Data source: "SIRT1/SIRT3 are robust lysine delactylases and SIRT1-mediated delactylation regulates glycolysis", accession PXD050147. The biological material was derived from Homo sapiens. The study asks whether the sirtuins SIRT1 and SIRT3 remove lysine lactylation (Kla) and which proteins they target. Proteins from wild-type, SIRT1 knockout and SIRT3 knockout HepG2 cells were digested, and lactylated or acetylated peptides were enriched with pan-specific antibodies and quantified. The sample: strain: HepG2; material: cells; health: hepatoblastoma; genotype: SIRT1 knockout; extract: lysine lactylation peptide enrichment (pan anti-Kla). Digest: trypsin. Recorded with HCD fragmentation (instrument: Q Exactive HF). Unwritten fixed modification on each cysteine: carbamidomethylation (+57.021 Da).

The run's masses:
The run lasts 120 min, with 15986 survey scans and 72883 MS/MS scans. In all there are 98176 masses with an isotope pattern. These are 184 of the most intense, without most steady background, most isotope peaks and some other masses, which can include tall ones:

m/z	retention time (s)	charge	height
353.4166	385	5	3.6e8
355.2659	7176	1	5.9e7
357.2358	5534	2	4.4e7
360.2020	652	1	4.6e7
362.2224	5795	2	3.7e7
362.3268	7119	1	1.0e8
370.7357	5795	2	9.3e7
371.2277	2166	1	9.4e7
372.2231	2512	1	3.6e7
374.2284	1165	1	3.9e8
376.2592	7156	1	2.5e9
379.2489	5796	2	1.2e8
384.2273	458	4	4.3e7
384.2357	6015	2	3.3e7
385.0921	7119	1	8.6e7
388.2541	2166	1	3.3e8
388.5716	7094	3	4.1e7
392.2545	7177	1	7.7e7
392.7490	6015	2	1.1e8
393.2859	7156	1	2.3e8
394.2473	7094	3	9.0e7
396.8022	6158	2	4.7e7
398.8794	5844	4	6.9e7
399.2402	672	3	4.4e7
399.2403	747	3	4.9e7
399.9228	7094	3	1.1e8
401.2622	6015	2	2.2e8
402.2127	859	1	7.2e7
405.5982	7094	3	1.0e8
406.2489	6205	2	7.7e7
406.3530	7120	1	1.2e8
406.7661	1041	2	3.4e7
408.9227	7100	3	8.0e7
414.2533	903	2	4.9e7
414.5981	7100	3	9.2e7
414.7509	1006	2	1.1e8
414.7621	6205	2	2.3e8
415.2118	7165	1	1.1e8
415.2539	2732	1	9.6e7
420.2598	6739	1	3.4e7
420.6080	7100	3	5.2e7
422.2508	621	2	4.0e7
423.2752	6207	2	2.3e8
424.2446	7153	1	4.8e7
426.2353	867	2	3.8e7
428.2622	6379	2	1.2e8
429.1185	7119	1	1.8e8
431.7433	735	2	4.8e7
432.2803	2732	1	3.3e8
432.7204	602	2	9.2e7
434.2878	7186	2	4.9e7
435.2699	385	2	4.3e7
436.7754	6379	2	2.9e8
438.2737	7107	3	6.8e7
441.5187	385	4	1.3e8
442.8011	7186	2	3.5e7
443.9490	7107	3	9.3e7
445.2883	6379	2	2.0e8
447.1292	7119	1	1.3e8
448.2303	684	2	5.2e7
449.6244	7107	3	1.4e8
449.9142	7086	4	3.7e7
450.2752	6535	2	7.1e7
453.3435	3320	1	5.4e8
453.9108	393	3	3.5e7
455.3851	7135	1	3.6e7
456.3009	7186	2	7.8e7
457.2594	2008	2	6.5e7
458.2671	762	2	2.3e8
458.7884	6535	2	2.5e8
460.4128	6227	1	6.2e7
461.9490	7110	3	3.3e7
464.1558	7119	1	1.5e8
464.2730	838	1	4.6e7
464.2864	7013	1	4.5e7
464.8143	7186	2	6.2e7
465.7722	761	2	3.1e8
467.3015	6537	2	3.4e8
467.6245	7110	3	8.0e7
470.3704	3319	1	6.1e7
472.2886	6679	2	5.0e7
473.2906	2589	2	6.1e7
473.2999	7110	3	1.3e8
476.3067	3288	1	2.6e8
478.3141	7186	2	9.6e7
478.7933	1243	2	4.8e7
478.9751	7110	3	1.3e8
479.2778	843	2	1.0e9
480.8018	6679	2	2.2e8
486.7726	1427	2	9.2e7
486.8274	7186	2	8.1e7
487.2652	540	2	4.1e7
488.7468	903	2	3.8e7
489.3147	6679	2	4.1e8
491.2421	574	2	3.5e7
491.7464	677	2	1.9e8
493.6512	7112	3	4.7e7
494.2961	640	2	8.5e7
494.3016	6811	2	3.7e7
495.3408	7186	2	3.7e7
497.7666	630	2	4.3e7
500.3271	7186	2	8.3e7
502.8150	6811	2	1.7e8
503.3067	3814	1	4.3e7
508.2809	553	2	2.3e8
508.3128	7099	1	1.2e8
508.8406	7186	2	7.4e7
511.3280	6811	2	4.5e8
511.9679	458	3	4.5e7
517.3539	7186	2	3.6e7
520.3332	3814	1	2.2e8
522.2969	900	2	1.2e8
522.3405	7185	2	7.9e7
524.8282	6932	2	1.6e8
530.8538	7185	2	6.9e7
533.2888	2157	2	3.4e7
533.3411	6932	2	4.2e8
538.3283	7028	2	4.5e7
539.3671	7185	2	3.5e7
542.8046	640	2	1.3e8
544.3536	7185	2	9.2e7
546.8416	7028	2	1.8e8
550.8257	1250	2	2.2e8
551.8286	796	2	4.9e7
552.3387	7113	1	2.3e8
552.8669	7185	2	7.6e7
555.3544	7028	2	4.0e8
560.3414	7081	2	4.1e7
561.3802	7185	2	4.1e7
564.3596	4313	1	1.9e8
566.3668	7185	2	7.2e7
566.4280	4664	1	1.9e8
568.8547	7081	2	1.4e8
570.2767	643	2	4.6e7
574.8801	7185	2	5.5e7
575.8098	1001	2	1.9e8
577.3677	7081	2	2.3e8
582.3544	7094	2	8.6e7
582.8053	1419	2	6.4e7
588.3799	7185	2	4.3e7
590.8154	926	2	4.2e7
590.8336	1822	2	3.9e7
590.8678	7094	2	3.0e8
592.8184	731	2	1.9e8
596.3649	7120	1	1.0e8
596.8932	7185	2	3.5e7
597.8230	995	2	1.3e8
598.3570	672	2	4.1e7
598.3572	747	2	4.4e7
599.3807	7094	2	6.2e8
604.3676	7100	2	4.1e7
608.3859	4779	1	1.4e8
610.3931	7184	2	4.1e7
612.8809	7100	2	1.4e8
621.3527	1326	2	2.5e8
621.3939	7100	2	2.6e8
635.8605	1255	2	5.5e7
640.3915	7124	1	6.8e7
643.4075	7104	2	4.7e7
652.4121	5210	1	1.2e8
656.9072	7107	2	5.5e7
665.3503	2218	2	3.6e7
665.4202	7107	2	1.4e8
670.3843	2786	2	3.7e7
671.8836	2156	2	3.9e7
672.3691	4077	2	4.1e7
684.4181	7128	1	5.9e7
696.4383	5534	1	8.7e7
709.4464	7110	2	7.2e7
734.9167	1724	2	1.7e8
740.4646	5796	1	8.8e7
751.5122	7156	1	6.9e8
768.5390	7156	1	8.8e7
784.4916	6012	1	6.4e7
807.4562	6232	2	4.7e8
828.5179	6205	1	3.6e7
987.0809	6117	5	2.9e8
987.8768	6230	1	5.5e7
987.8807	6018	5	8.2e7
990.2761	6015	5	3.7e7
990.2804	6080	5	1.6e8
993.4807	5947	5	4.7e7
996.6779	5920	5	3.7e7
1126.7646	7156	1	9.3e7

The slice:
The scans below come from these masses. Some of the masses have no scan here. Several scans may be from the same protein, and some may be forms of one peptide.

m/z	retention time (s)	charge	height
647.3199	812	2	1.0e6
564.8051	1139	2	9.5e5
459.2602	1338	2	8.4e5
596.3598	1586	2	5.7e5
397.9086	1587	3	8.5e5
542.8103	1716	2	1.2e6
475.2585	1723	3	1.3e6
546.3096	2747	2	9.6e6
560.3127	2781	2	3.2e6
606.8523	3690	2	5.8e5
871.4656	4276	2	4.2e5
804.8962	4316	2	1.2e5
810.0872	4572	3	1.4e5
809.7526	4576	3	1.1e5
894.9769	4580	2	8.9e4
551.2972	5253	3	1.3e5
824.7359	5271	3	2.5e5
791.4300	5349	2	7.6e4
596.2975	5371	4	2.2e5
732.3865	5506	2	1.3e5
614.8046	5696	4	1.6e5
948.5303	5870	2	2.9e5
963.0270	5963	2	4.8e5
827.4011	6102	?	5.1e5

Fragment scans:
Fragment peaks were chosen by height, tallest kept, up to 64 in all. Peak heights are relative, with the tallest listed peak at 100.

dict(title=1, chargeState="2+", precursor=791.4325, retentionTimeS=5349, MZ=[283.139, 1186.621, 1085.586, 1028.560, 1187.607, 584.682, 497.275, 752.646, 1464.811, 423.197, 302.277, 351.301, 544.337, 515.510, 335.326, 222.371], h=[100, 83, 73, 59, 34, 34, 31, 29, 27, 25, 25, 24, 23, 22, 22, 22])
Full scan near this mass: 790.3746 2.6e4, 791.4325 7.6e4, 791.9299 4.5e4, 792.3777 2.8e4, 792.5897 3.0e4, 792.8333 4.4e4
Peptide: GPQITGPSLEGDLGLK
Probability correct: 90%
Protein: Neuroblast differentiation-associated protein AHNAK (AHNAK, Q09666)
Ion assignments: 1028.56 [y10+], 1085.59 [y11+], 1186.62 [y12+], 283.14 [b3+], 497.28 [b5+]

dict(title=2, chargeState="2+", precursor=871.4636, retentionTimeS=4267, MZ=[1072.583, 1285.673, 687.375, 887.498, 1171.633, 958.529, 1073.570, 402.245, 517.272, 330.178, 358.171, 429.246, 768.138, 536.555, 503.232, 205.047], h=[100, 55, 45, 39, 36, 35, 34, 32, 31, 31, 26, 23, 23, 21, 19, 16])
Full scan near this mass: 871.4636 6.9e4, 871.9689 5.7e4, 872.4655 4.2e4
Peptide: VGGSGVNVNAK(+72.02)GLDLGGR
Probability correct: 75%
Could also be: something else [25%]
Protein: Neuroblast differentiation-associated protein AHNAK (AHNAK, Q09666), if the peptide is right
Ion assignments: 402.25 [y4+], 517.27 [y5+], 687.38 [y7+], 887.50 [y8+], 958.53 [y9+], 1072.58 [y10+], 1171.63 [y11+], 1285.67 [y12+], 358.17 [b5+], 330.18 [a5+]

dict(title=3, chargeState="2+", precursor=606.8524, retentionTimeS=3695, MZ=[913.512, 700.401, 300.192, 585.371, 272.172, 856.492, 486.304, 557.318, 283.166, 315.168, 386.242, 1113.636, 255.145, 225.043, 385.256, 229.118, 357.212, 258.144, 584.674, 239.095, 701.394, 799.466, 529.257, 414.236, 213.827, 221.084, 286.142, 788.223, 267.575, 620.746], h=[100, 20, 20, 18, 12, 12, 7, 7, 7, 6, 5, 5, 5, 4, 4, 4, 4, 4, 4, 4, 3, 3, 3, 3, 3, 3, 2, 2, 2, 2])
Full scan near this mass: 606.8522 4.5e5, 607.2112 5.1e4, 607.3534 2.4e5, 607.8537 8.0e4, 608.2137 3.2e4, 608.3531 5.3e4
Peptide: VK(+72.02)GGVDVTLPR
Probability correct: 75%
Could also be: something else [25%]
Protein: Neuroblast differentiation-associated protein AHNAK (AHNAK, Q09666), if the peptide is right
Ion assignments: 272.17 [y2+], 385.26 [y3+], 486.30 [y4+], 585.37 [y5+], 700.40 [y6+], 799.47 [y7+], 856.49 [y8+], 913.51 [y9+], 1113.64 [y10+], 557.32 [y10++], 300.19 [b2+], 357.21 [b3+], 414.24 [b4+], 255.15 [y2-NH3+], 283.17 [b2-NH3+], 386.24 [a4+], 258.14 [int(K(+72.02)G)], 315.17 [int(K(+72.02)GG)]

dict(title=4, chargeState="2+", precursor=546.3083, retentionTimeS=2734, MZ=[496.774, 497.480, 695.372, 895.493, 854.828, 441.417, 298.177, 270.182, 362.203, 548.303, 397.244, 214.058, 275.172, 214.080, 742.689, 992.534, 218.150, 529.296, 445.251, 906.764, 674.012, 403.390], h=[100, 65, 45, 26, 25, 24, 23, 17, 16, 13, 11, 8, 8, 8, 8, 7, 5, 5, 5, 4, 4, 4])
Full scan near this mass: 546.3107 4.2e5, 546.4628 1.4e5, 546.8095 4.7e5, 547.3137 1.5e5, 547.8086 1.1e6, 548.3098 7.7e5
Peptide: VPK(+72.02)FSVSGAK
Probability correct: 75%
Could also be: something else [25%]
Protein: Neuroblast differentiation-associated protein AHNAK (AHNAK, Q09666), if the peptide is right
Ion assignments: 218.15 [y2+], 275.17 [y3+], 362.20 [y4+], 548.30 [y6+], 695.37 [y7+], 895.49 [y8+], 992.53 [y9+], 496.77 [y9++], 397.24 [b3+], 270.18 [int(PK(+72.02)-CO)], 298.18 [int(PK(+72.02))]

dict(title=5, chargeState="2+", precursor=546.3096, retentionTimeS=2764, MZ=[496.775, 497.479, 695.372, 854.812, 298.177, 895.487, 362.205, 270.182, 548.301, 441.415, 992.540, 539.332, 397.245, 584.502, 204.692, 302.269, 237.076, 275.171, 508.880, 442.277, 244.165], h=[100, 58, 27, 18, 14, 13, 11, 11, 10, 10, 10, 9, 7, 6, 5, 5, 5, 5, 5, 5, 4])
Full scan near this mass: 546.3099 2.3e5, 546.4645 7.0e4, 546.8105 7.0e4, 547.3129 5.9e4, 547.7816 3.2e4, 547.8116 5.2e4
Peptide: VPK(+72.02)FSVSGAK
Probability correct: 75%
Could also be: something else [25%]
Protein: Neuroblast differentiation-associated protein AHNAK (AHNAK, Q09666), if the peptide is right
Ion assignments: 275.17 [y3+], 362.21 [y4+], 548.30 [y6+], 695.37 [y7+], 895.49 [y8+], 992.54 [y9+], 496.78 [y9++], 397.25 [b3+], 270.18 [int(PK(+72.02)-CO)], 298.18 [int(PK(+72.02))]

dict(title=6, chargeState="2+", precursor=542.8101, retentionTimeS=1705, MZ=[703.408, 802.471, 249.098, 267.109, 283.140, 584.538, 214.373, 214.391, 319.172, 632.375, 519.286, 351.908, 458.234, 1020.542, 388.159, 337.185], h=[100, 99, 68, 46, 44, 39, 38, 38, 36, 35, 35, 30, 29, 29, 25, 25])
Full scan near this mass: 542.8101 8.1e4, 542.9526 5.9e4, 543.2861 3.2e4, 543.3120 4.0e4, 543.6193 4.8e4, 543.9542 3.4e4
Peptide: GPQVALK(+72.02)GSR
Probability correct: 75%
Could also be: something else [25%]
Protein: Neuroblast differentiation-associated protein AHNAK (AHNAK, Q09666), if the peptide is right
Ion assignments: 319.17 [y3+], 519.29 [y4+], 632.38 [y5+], 703.41 [y6+], 802.47 [y7+], 283.14 [b3+]

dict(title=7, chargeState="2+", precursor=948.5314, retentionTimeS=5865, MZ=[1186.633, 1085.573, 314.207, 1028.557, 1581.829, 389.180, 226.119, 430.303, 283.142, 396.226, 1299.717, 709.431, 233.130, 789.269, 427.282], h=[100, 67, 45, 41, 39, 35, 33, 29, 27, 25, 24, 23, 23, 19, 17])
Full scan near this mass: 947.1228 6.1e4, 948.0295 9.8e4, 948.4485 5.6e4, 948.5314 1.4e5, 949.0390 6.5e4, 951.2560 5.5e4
Peptide: LK(+72.02)GPQITGPSLEGDLGLK as its M+1 isotope
Probability correct: 40%
Could also be: something else [60%]
Protein: Neuroblast differentiation-associated protein AHNAK (AHNAK, Q09666), if the peptide is right
Ion assignments: 430.30 [y4+], 1028.56 [y10+], 1085.57 [y11+], 1186.63 [y12+], 1299.72 [y13+], 1581.83 [y16+], 314.21 [b2+], 709.43 [b6+], 226.12 [int(PQ)], 283.14 [int(GPQ)], 396.23 [int(GPQI)]

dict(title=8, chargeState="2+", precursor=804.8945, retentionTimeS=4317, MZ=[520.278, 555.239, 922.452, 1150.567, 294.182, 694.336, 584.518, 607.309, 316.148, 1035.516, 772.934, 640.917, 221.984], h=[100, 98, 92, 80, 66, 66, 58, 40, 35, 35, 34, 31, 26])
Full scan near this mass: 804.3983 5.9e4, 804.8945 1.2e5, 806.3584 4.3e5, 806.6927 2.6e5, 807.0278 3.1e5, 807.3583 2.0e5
Peptide: EGAK(+72.02)DIDISSPEFK as its M+1 isotope
Probability correct: 90%
Protein: Neuroblast differentiation-associated protein AHNAK (AHNAK, Q09666)
Ion assignments: 294.18 [y2+], 520.28 [y4+], 607.31 [y5+], 694.34 [y6+], 922.45 [y8+], 1150.57 [y10+], 555.24 [b5-H2O+], 316.15 [int(K(+72.02)D)]

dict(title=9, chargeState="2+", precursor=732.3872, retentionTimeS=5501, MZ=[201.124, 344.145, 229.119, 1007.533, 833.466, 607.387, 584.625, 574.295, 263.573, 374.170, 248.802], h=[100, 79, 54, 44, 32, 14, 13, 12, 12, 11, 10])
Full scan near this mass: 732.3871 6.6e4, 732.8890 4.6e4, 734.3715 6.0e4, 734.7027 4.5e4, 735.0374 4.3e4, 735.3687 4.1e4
Peptide: DIDISSPEFK(+72.02)IK
Probability correct: 35%
Could also be: something else [65%]
Protein: Neuroblast differentiation-associated protein AHNAK (AHNAK, Q09666), if the peptide is right
Ion assignments: 607.39 [y4+], 833.47 [y6+], 1007.53 [y8+], 229.12 [b2+], 344.15 [b3+], 201.12 [a2+], 374.17 [int(PEF)]

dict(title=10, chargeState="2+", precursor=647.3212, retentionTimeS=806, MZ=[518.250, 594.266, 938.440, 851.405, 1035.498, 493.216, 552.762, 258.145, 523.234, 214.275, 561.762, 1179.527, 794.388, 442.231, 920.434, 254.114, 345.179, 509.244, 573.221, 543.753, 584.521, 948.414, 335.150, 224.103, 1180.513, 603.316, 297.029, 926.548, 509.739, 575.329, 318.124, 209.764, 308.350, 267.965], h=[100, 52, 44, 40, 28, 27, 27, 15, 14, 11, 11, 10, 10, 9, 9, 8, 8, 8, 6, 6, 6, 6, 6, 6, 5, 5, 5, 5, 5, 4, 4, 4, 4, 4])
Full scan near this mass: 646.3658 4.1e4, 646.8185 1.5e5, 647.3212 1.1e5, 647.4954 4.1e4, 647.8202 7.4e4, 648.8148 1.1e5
Peptide: LGSPSGK(+72.02)TGTCR as its M+1 isotope
Probability correct: 90%
Protein: Neuroblast differentiation-associated protein AHNAK (AHNAK, Q09666)
Ion assignments: 335.15 [y2+], 493.22 [y4+], 594.27 [y5+], 794.39 [y6+], 851.41 [y7+], 938.44 [y8+], 1035.50 [y9+], 518.25 [y9++], 561.76 [y10++], 258.15 [b3+], 442.23 [b5+], 318.12 [y2-NH3+], 920.43 [y8-H2O+], 509.24 [y9-H2O++], 509.74 [y9-NH3++], 552.76 [y10-H2O++], 345.18 [int(SGK(+72.02))]

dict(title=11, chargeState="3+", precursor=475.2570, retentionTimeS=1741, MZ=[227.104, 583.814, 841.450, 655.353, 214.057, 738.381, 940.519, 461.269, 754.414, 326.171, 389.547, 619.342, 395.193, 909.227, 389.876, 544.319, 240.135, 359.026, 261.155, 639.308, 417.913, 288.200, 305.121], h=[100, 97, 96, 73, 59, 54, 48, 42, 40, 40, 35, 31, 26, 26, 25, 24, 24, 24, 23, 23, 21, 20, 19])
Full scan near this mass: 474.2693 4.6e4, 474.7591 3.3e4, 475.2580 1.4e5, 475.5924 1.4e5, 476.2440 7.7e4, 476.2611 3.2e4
Peptide: VSAPEVSVGHK(+72.02)GGK
Probability correct: 90%
Protein: Neuroblast differentiation-associated protein AHNAK (AHNAK, Q09666)
Ion assignments: 261.16 [y3+], 461.27 [y4+], 655.35 [y6+], 754.41 [y7+], 841.45 [y8+], 940.52 [y9+], 583.81 [y11++], 240.14 [b3-H2O+], 227.10 [int(PE)], 326.17 [int(PEV)]

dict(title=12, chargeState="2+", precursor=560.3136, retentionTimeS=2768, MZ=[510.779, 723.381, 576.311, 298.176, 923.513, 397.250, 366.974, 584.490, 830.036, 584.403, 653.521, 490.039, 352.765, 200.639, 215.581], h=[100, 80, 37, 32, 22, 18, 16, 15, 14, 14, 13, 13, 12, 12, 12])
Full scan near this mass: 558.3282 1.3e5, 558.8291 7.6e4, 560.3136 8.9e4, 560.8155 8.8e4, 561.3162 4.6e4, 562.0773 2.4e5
Peptide: VPK(+72.02)FGVSTGR
Probability correct: 40%
Could also be: something else [60%]
Protein: Neuroblast differentiation-associated protein AHNAK (AHNAK, Q09666), if the peptide is right
Ion assignments: 576.31 [y6+], 723.38 [y7+], 510.78 [y9++], 397.25 [b3+], 298.18 [int(PK(+72.02))]

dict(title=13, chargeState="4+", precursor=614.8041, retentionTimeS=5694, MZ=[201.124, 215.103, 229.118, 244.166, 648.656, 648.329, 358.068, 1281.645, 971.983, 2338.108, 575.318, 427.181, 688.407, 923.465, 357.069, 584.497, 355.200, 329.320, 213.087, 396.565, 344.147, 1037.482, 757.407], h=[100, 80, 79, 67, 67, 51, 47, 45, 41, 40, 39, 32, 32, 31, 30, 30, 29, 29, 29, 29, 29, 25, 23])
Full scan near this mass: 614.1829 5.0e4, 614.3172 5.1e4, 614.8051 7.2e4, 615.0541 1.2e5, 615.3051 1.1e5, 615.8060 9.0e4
Peptide: VDIDAPDVDVHGPDWHLK(+72.02)MPK
Probability correct: 35%
Could also be: something else [65%]
Protein: Neuroblast differentiation-associated protein AHNAK (AHNAK, Q09666), if the peptide is right
Ion assignments: 244.17 [y2+], 575.32 [y4+], 688.41 [y5+], 923.47 [y15++], 971.98 [y16++], 648.33 [y16+++], 215.10 [b2+], 344.15 [int(DID)], 427.18 [int(PDVD)]

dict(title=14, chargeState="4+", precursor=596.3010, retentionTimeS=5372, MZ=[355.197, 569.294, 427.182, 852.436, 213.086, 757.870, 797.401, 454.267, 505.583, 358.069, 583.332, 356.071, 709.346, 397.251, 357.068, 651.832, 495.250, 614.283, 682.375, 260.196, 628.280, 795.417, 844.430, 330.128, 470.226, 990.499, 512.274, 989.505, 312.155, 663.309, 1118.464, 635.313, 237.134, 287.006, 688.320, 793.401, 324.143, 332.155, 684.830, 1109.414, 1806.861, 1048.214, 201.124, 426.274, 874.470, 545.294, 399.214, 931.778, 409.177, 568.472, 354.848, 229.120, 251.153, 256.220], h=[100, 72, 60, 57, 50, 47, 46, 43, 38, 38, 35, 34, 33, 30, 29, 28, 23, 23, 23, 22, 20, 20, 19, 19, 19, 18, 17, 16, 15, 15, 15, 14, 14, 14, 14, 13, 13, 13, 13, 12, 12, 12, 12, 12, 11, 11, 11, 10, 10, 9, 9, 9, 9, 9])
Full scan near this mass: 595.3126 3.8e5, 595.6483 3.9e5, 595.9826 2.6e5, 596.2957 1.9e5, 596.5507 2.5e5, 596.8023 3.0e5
Peptide: GPK(+72.02)VDIDAPDVDVHGPDWHLK
Probability correct: 65%
Could also be: something else [35%]
Protein: Neuroblast differentiation-associated protein AHNAK (AHNAK, Q09666), if the peptide is right
Ion assignments: 260.20 [y2+], 397.25 [y3+], 583.33 [y4+], 795.42 [y6+], 852.44 [y7+], 989.51 [y8+], 495.25 [y8++], 651.83 [y11++], 709.35 [y12++], 757.87 [y13++], 505.58 [y13+++], 793.40 [y14++], 355.20 [b3+], 454.27 [b4+], 569.29 [b5+], 682.38 [b6+], 797.40 [b7+], 426.27 [a4+], 201.12 [int(DI-CO)], 213.09 [int(PD)], 229.12 [int(DI)], 237.13 [int(VH)], 312.16 [int(PDV)], 324.14 [int(WH)], 330.13 [int(DVD)], 427.18 [int(PDVD)], 512.27 [int(PK(+72.02)VD)], 663.31 [int(PDVDVH)], 990.50 [y8+ 13C]

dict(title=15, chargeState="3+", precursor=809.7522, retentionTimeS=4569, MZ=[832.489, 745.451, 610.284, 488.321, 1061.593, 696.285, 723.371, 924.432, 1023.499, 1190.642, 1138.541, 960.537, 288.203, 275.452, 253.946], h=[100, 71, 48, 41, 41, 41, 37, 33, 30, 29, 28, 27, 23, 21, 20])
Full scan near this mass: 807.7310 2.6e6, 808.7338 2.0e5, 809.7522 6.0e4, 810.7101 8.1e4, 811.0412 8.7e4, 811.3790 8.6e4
Peptide: HELTEISNVDVETQSGK(+72.02)TVIR
Probability correct: 75%
Could also be: something else [25%]
Protein: Neuroblast differentiation-associated protein AHNAK (AHNAK, Q09666), if the peptide is right
Ion assignments: 288.20 [y2+], 488.32 [y4+], 745.45 [y6+], 832.49 [y7+], 960.54 [y8+], 1061.59 [y9+], 1190.64 [y10+], 610.28 [b5+], 723.37 [b6+], 924.43 [b8+], 1023.50 [b9+], 1138.54 [b10+]

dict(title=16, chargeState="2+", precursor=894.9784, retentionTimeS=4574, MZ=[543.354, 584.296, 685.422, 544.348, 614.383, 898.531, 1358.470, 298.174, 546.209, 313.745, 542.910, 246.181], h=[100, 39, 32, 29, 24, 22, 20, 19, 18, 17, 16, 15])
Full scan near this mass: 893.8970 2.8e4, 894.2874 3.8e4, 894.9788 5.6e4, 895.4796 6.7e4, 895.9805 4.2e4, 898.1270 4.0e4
Peptide: ISM(+15.99)SEVDLNVAAPK(+72.02)VK
Probability correct: 35%
Could also be: something else [65%]
Protein: Neuroblast differentiation-associated protein AHNAK (AHNAK, Q09666), if the peptide is right
Ion assignments: 246.18 [y2+], 543.35 [y4+], 614.38 [y5+], 685.42 [y6+], 898.53 [y8+], 298.17 [int(PK(+72.02))]

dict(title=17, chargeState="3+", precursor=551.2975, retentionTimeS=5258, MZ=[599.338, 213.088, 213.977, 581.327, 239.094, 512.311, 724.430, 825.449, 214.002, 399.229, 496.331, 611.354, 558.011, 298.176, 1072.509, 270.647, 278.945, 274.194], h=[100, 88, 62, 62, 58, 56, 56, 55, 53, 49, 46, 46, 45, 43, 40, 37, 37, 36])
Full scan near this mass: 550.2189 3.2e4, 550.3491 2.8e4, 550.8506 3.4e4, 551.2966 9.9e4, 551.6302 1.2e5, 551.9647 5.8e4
Peptide: no peptide assigned

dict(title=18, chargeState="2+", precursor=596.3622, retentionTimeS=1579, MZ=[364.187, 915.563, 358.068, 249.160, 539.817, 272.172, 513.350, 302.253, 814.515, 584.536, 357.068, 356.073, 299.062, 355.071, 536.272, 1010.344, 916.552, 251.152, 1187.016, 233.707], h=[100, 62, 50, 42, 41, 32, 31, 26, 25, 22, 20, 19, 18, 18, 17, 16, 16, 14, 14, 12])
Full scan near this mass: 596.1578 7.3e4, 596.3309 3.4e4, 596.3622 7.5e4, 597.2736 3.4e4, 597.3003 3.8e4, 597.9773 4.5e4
Peptide: IYTTK(+72.02)IKPR
Probability correct: 85%
Could also be: something else [15%]
Protein: Neuroblast differentiation-associated protein AHNAK (AHNAK, Q09666)
Ion assignments: 272.17 [y2+], 513.35 [y4+], 814.52 [y6+], 915.56 [y7+], 539.82 [y8++], 249.16 [a2+]

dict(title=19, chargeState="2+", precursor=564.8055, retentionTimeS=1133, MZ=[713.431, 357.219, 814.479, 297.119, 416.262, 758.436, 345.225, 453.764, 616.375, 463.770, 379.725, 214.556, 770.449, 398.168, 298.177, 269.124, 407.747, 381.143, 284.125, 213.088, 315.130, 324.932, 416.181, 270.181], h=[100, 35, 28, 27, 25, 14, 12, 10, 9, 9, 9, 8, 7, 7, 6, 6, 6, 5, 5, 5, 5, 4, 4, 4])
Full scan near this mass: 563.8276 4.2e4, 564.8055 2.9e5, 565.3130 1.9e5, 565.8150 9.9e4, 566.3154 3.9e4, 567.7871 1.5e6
Peptide: EGQTPK(+72.02)AGLR
Probability correct: 75%
Could also be: something else [25%]
Protein: Neuroblast differentiation-associated protein AHNAK (AHNAK, Q09666), if the peptide is right
Ion assignments: 345.23 [y3+], 416.26 [y4+], 616.38 [y5+], 713.43 [y6+], 357.22 [y6++], 814.48 [y7+], 407.75 [y7++], 315.13 [b3+], 416.18 [b4+], 297.12 [b3-H2O+], 398.17 [b4-H2O+], 270.18 [int(PK(+72.02)-CO)], 298.18 [int(PK(+72.02))]

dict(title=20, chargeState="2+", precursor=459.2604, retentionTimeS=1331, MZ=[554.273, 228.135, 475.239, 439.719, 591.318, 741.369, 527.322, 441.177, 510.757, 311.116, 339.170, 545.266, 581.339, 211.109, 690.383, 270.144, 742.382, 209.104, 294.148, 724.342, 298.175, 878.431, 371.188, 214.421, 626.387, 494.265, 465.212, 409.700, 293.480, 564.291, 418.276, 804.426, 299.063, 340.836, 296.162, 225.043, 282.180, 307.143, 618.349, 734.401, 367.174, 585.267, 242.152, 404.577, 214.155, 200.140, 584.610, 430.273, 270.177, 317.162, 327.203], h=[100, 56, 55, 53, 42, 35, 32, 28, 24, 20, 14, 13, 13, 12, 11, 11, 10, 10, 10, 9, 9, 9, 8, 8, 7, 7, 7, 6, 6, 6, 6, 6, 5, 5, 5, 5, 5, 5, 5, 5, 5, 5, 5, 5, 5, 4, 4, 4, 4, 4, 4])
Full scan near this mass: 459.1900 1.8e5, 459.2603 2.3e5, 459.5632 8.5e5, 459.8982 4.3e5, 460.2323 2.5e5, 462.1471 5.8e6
Peptide: LNVPK(+72.02)M(+15.99)K
Probability correct: 75%
Could also be: something else [25%]
Protein: Neuroblast differentiation-associated protein AHNAK (AHNAK, Q09666), if the peptide is right
Ion assignments: 294.15 [y2+], 494.27 [y3+], 591.32 [y4+], 296.16 [y4++], 690.38 [y5+], 804.43 [y6+], 228.14 [b2+], 327.20 [b3+], 527.32 [y4-CH4SO+], 626.39 [y5-CH4SO+], 211.11 [b2-NH3+], 200.14 [a2+]

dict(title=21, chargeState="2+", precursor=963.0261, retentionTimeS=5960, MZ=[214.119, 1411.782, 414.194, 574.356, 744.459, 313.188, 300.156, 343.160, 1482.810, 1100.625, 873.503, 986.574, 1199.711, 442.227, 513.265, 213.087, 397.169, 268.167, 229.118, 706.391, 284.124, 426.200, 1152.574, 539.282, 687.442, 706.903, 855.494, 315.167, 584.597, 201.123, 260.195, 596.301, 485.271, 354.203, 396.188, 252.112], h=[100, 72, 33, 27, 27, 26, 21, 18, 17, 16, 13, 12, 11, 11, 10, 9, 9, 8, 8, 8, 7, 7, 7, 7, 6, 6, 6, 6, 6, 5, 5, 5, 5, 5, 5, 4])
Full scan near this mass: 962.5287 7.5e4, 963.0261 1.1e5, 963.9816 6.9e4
Peptide: VNVEAPDVNLEGLGGK(+72.02)LK as its M+1 isotope
Probability correct: 90%
Protein: Neuroblast differentiation-associated protein AHNAK (AHNAK, Q09666)
Ion assignments: 260.20 [y2+], 574.36 [y5+], 687.44 [y6+], 744.46 [y7+], 873.50 [y8+], 986.57 [y9+], 1100.63 [y10+], 1199.71 [y11+], 1411.78 [y13+], 706.39 [y13++], 1482.81 [y14+], 214.12 [b2+], 313.19 [b3+], 442.23 [b4+], 513.27 [b5+], 855.49 [y8-H2O+], 485.27 [a5+], 201.12 [int(VE-CO)], 213.09 [int(PD)], 229.12 [int(VE)], 284.12 [int(APD)], 300.16 [int(VEA)], 315.17 [int(GGK(+72.02))], 343.16 [int(NVE)], 426.20 [int(PDVN)], 539.28 [int(PDVNL)]

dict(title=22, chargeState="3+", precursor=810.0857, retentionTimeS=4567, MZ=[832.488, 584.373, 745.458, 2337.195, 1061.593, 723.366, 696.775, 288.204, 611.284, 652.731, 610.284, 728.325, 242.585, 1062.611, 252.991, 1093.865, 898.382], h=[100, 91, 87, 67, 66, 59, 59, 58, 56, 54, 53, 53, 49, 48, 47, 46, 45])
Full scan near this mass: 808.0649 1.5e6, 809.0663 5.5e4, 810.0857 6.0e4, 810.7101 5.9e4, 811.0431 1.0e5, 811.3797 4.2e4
Peptide: HELTEISNVDVETQSGK(+72.02)TVIR as its M+1 isotope
Probability correct: 40%
Could also be: something else [60%]
Protein: Neuroblast differentiation-associated protein AHNAK (AHNAK, Q09666), if the peptide is right
Ion assignments: 288.20 [y2+], 745.46 [y6+], 832.49 [y7+], 1061.59 [y9+], 610.28 [b5+], 723.37 [b6+], 611.28 [b5+ 13C]

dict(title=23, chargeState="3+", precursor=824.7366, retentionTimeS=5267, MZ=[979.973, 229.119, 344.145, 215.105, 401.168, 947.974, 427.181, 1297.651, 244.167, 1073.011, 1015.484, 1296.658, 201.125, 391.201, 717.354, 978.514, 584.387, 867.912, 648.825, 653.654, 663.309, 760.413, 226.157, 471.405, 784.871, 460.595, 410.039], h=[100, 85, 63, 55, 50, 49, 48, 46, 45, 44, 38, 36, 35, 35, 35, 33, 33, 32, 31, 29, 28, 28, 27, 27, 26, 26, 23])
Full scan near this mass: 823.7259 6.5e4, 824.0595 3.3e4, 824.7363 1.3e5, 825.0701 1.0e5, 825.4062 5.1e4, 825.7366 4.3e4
Peptide: VDIDAPDVDVHGPDWHLK(+72.02)M(+15.99)PK
Probability correct: 30%
Could also be: something else [70%]
Protein: Neuroblast differentiation-associated protein AHNAK (AHNAK, Q09666), if the peptide is right
Ion assignments: 244.17 [y2+], 391.20 [y3+], 1296.66 [y10+], 648.83 [y10++], 717.35 [y11++], 979.97 [y16++], 1015.48 [y17++], 1073.01 [y18++], 215.11 [b2+], 226.16 [y2-H2O+], 947.97 [y16-CH4SO++], 344.15 [int(DID)], 427.18 [int(PDVD)], 663.31 [int(PDVDVH)], 1297.65 [y10+ 13C]

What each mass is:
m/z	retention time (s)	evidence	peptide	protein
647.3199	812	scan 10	LGSPSGK(+72.02)TGTCR as its M+1 isotope	AHNAK
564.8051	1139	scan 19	EGQTPK(+72.02)AGLR (uncertain)	AHNAK, if the peptide is right
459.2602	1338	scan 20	LNVPK(+72.02)M(+15.99)K (uncertain)	AHNAK, if the peptide is right
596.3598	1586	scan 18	IYTTK(+72.02)IKPR	AHNAK
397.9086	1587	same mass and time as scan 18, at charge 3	IYTTK(+72.02)IKPR	AHNAK
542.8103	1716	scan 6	GPQVALK(+72.02)GSR (uncertain)	AHNAK, if the peptide is right
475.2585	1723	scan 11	VSAPEVSVGHK(+72.02)GGK	AHNAK
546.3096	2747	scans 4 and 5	VPK(+72.02)FSVSGAK (uncertain)	AHNAK, if the peptide is right
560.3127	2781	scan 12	VPK(+72.02)FGVSTGR (only a guess)	AHNAK, if the peptide is right
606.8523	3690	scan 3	VK(+72.02)GGVDVTLPR (uncertain)	AHNAK, if the peptide is right
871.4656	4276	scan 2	VGGSGVNVNAK(+72.02)GLDLGGR (uncertain)	AHNAK, if the peptide is right
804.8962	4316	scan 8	EGAK(+72.02)DIDISSPEFK as its M+1 isotope	AHNAK
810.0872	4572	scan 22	HELTEISNVDVETQSGK(+72.02)TVIR as its M+1 isotope (only a guess)	AHNAK, if the peptide is right
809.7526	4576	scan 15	HELTEISNVDVETQSGK(+72.02)TVIR (uncertain)	AHNAK, if the peptide is right
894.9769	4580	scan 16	ISM(+15.99)SEVDLNVAAPK(+72.02)VK (only a guess)	AHNAK, if the peptide is right
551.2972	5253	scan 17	not assigned	-
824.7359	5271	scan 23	VDIDAPDVDVHGPDWHLK(+72.02)M(+15.99)PK (only a guess)	AHNAK, if the peptide is right
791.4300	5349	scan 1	GPQITGPSLEGDLGLK	AHNAK
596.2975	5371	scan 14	GPK(+72.02)VDIDAPDVDVHGPDWHLK (uncertain)	AHNAK, if the peptide is right
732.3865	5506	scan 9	DIDISSPEFK(+72.02)IK (only a guess)	AHNAK, if the peptide is right
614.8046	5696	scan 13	VDIDAPDVDVHGPDWHLK(+72.02)MPK (only a guess)	AHNAK, if the peptide is right
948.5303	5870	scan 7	LK(+72.02)GPQITGPSLEGDLGLK as its M+1 isotope (only a guess)	AHNAK, if the peptide is right
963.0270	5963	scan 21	VNVEAPDVNLEGLGGK(+72.02)LK as its M+1 isotope	AHNAK
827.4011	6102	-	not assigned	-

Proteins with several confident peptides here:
- Scans 1, 8, 10, 11, 18 and 21: 6 peptides of Neuroblast differentiation-associated protein AHNAK (AHNAK, Q09666). These scans cover residues 124-132, 168-181, 331-344, 372-387, 557-568 and 664-681 of its 5890 residues. Scans 2, 3, 4, 5, 6, 7, 9, 12, 13, 14, 15, 16, 19, 20, 22 and 23 may belong here too.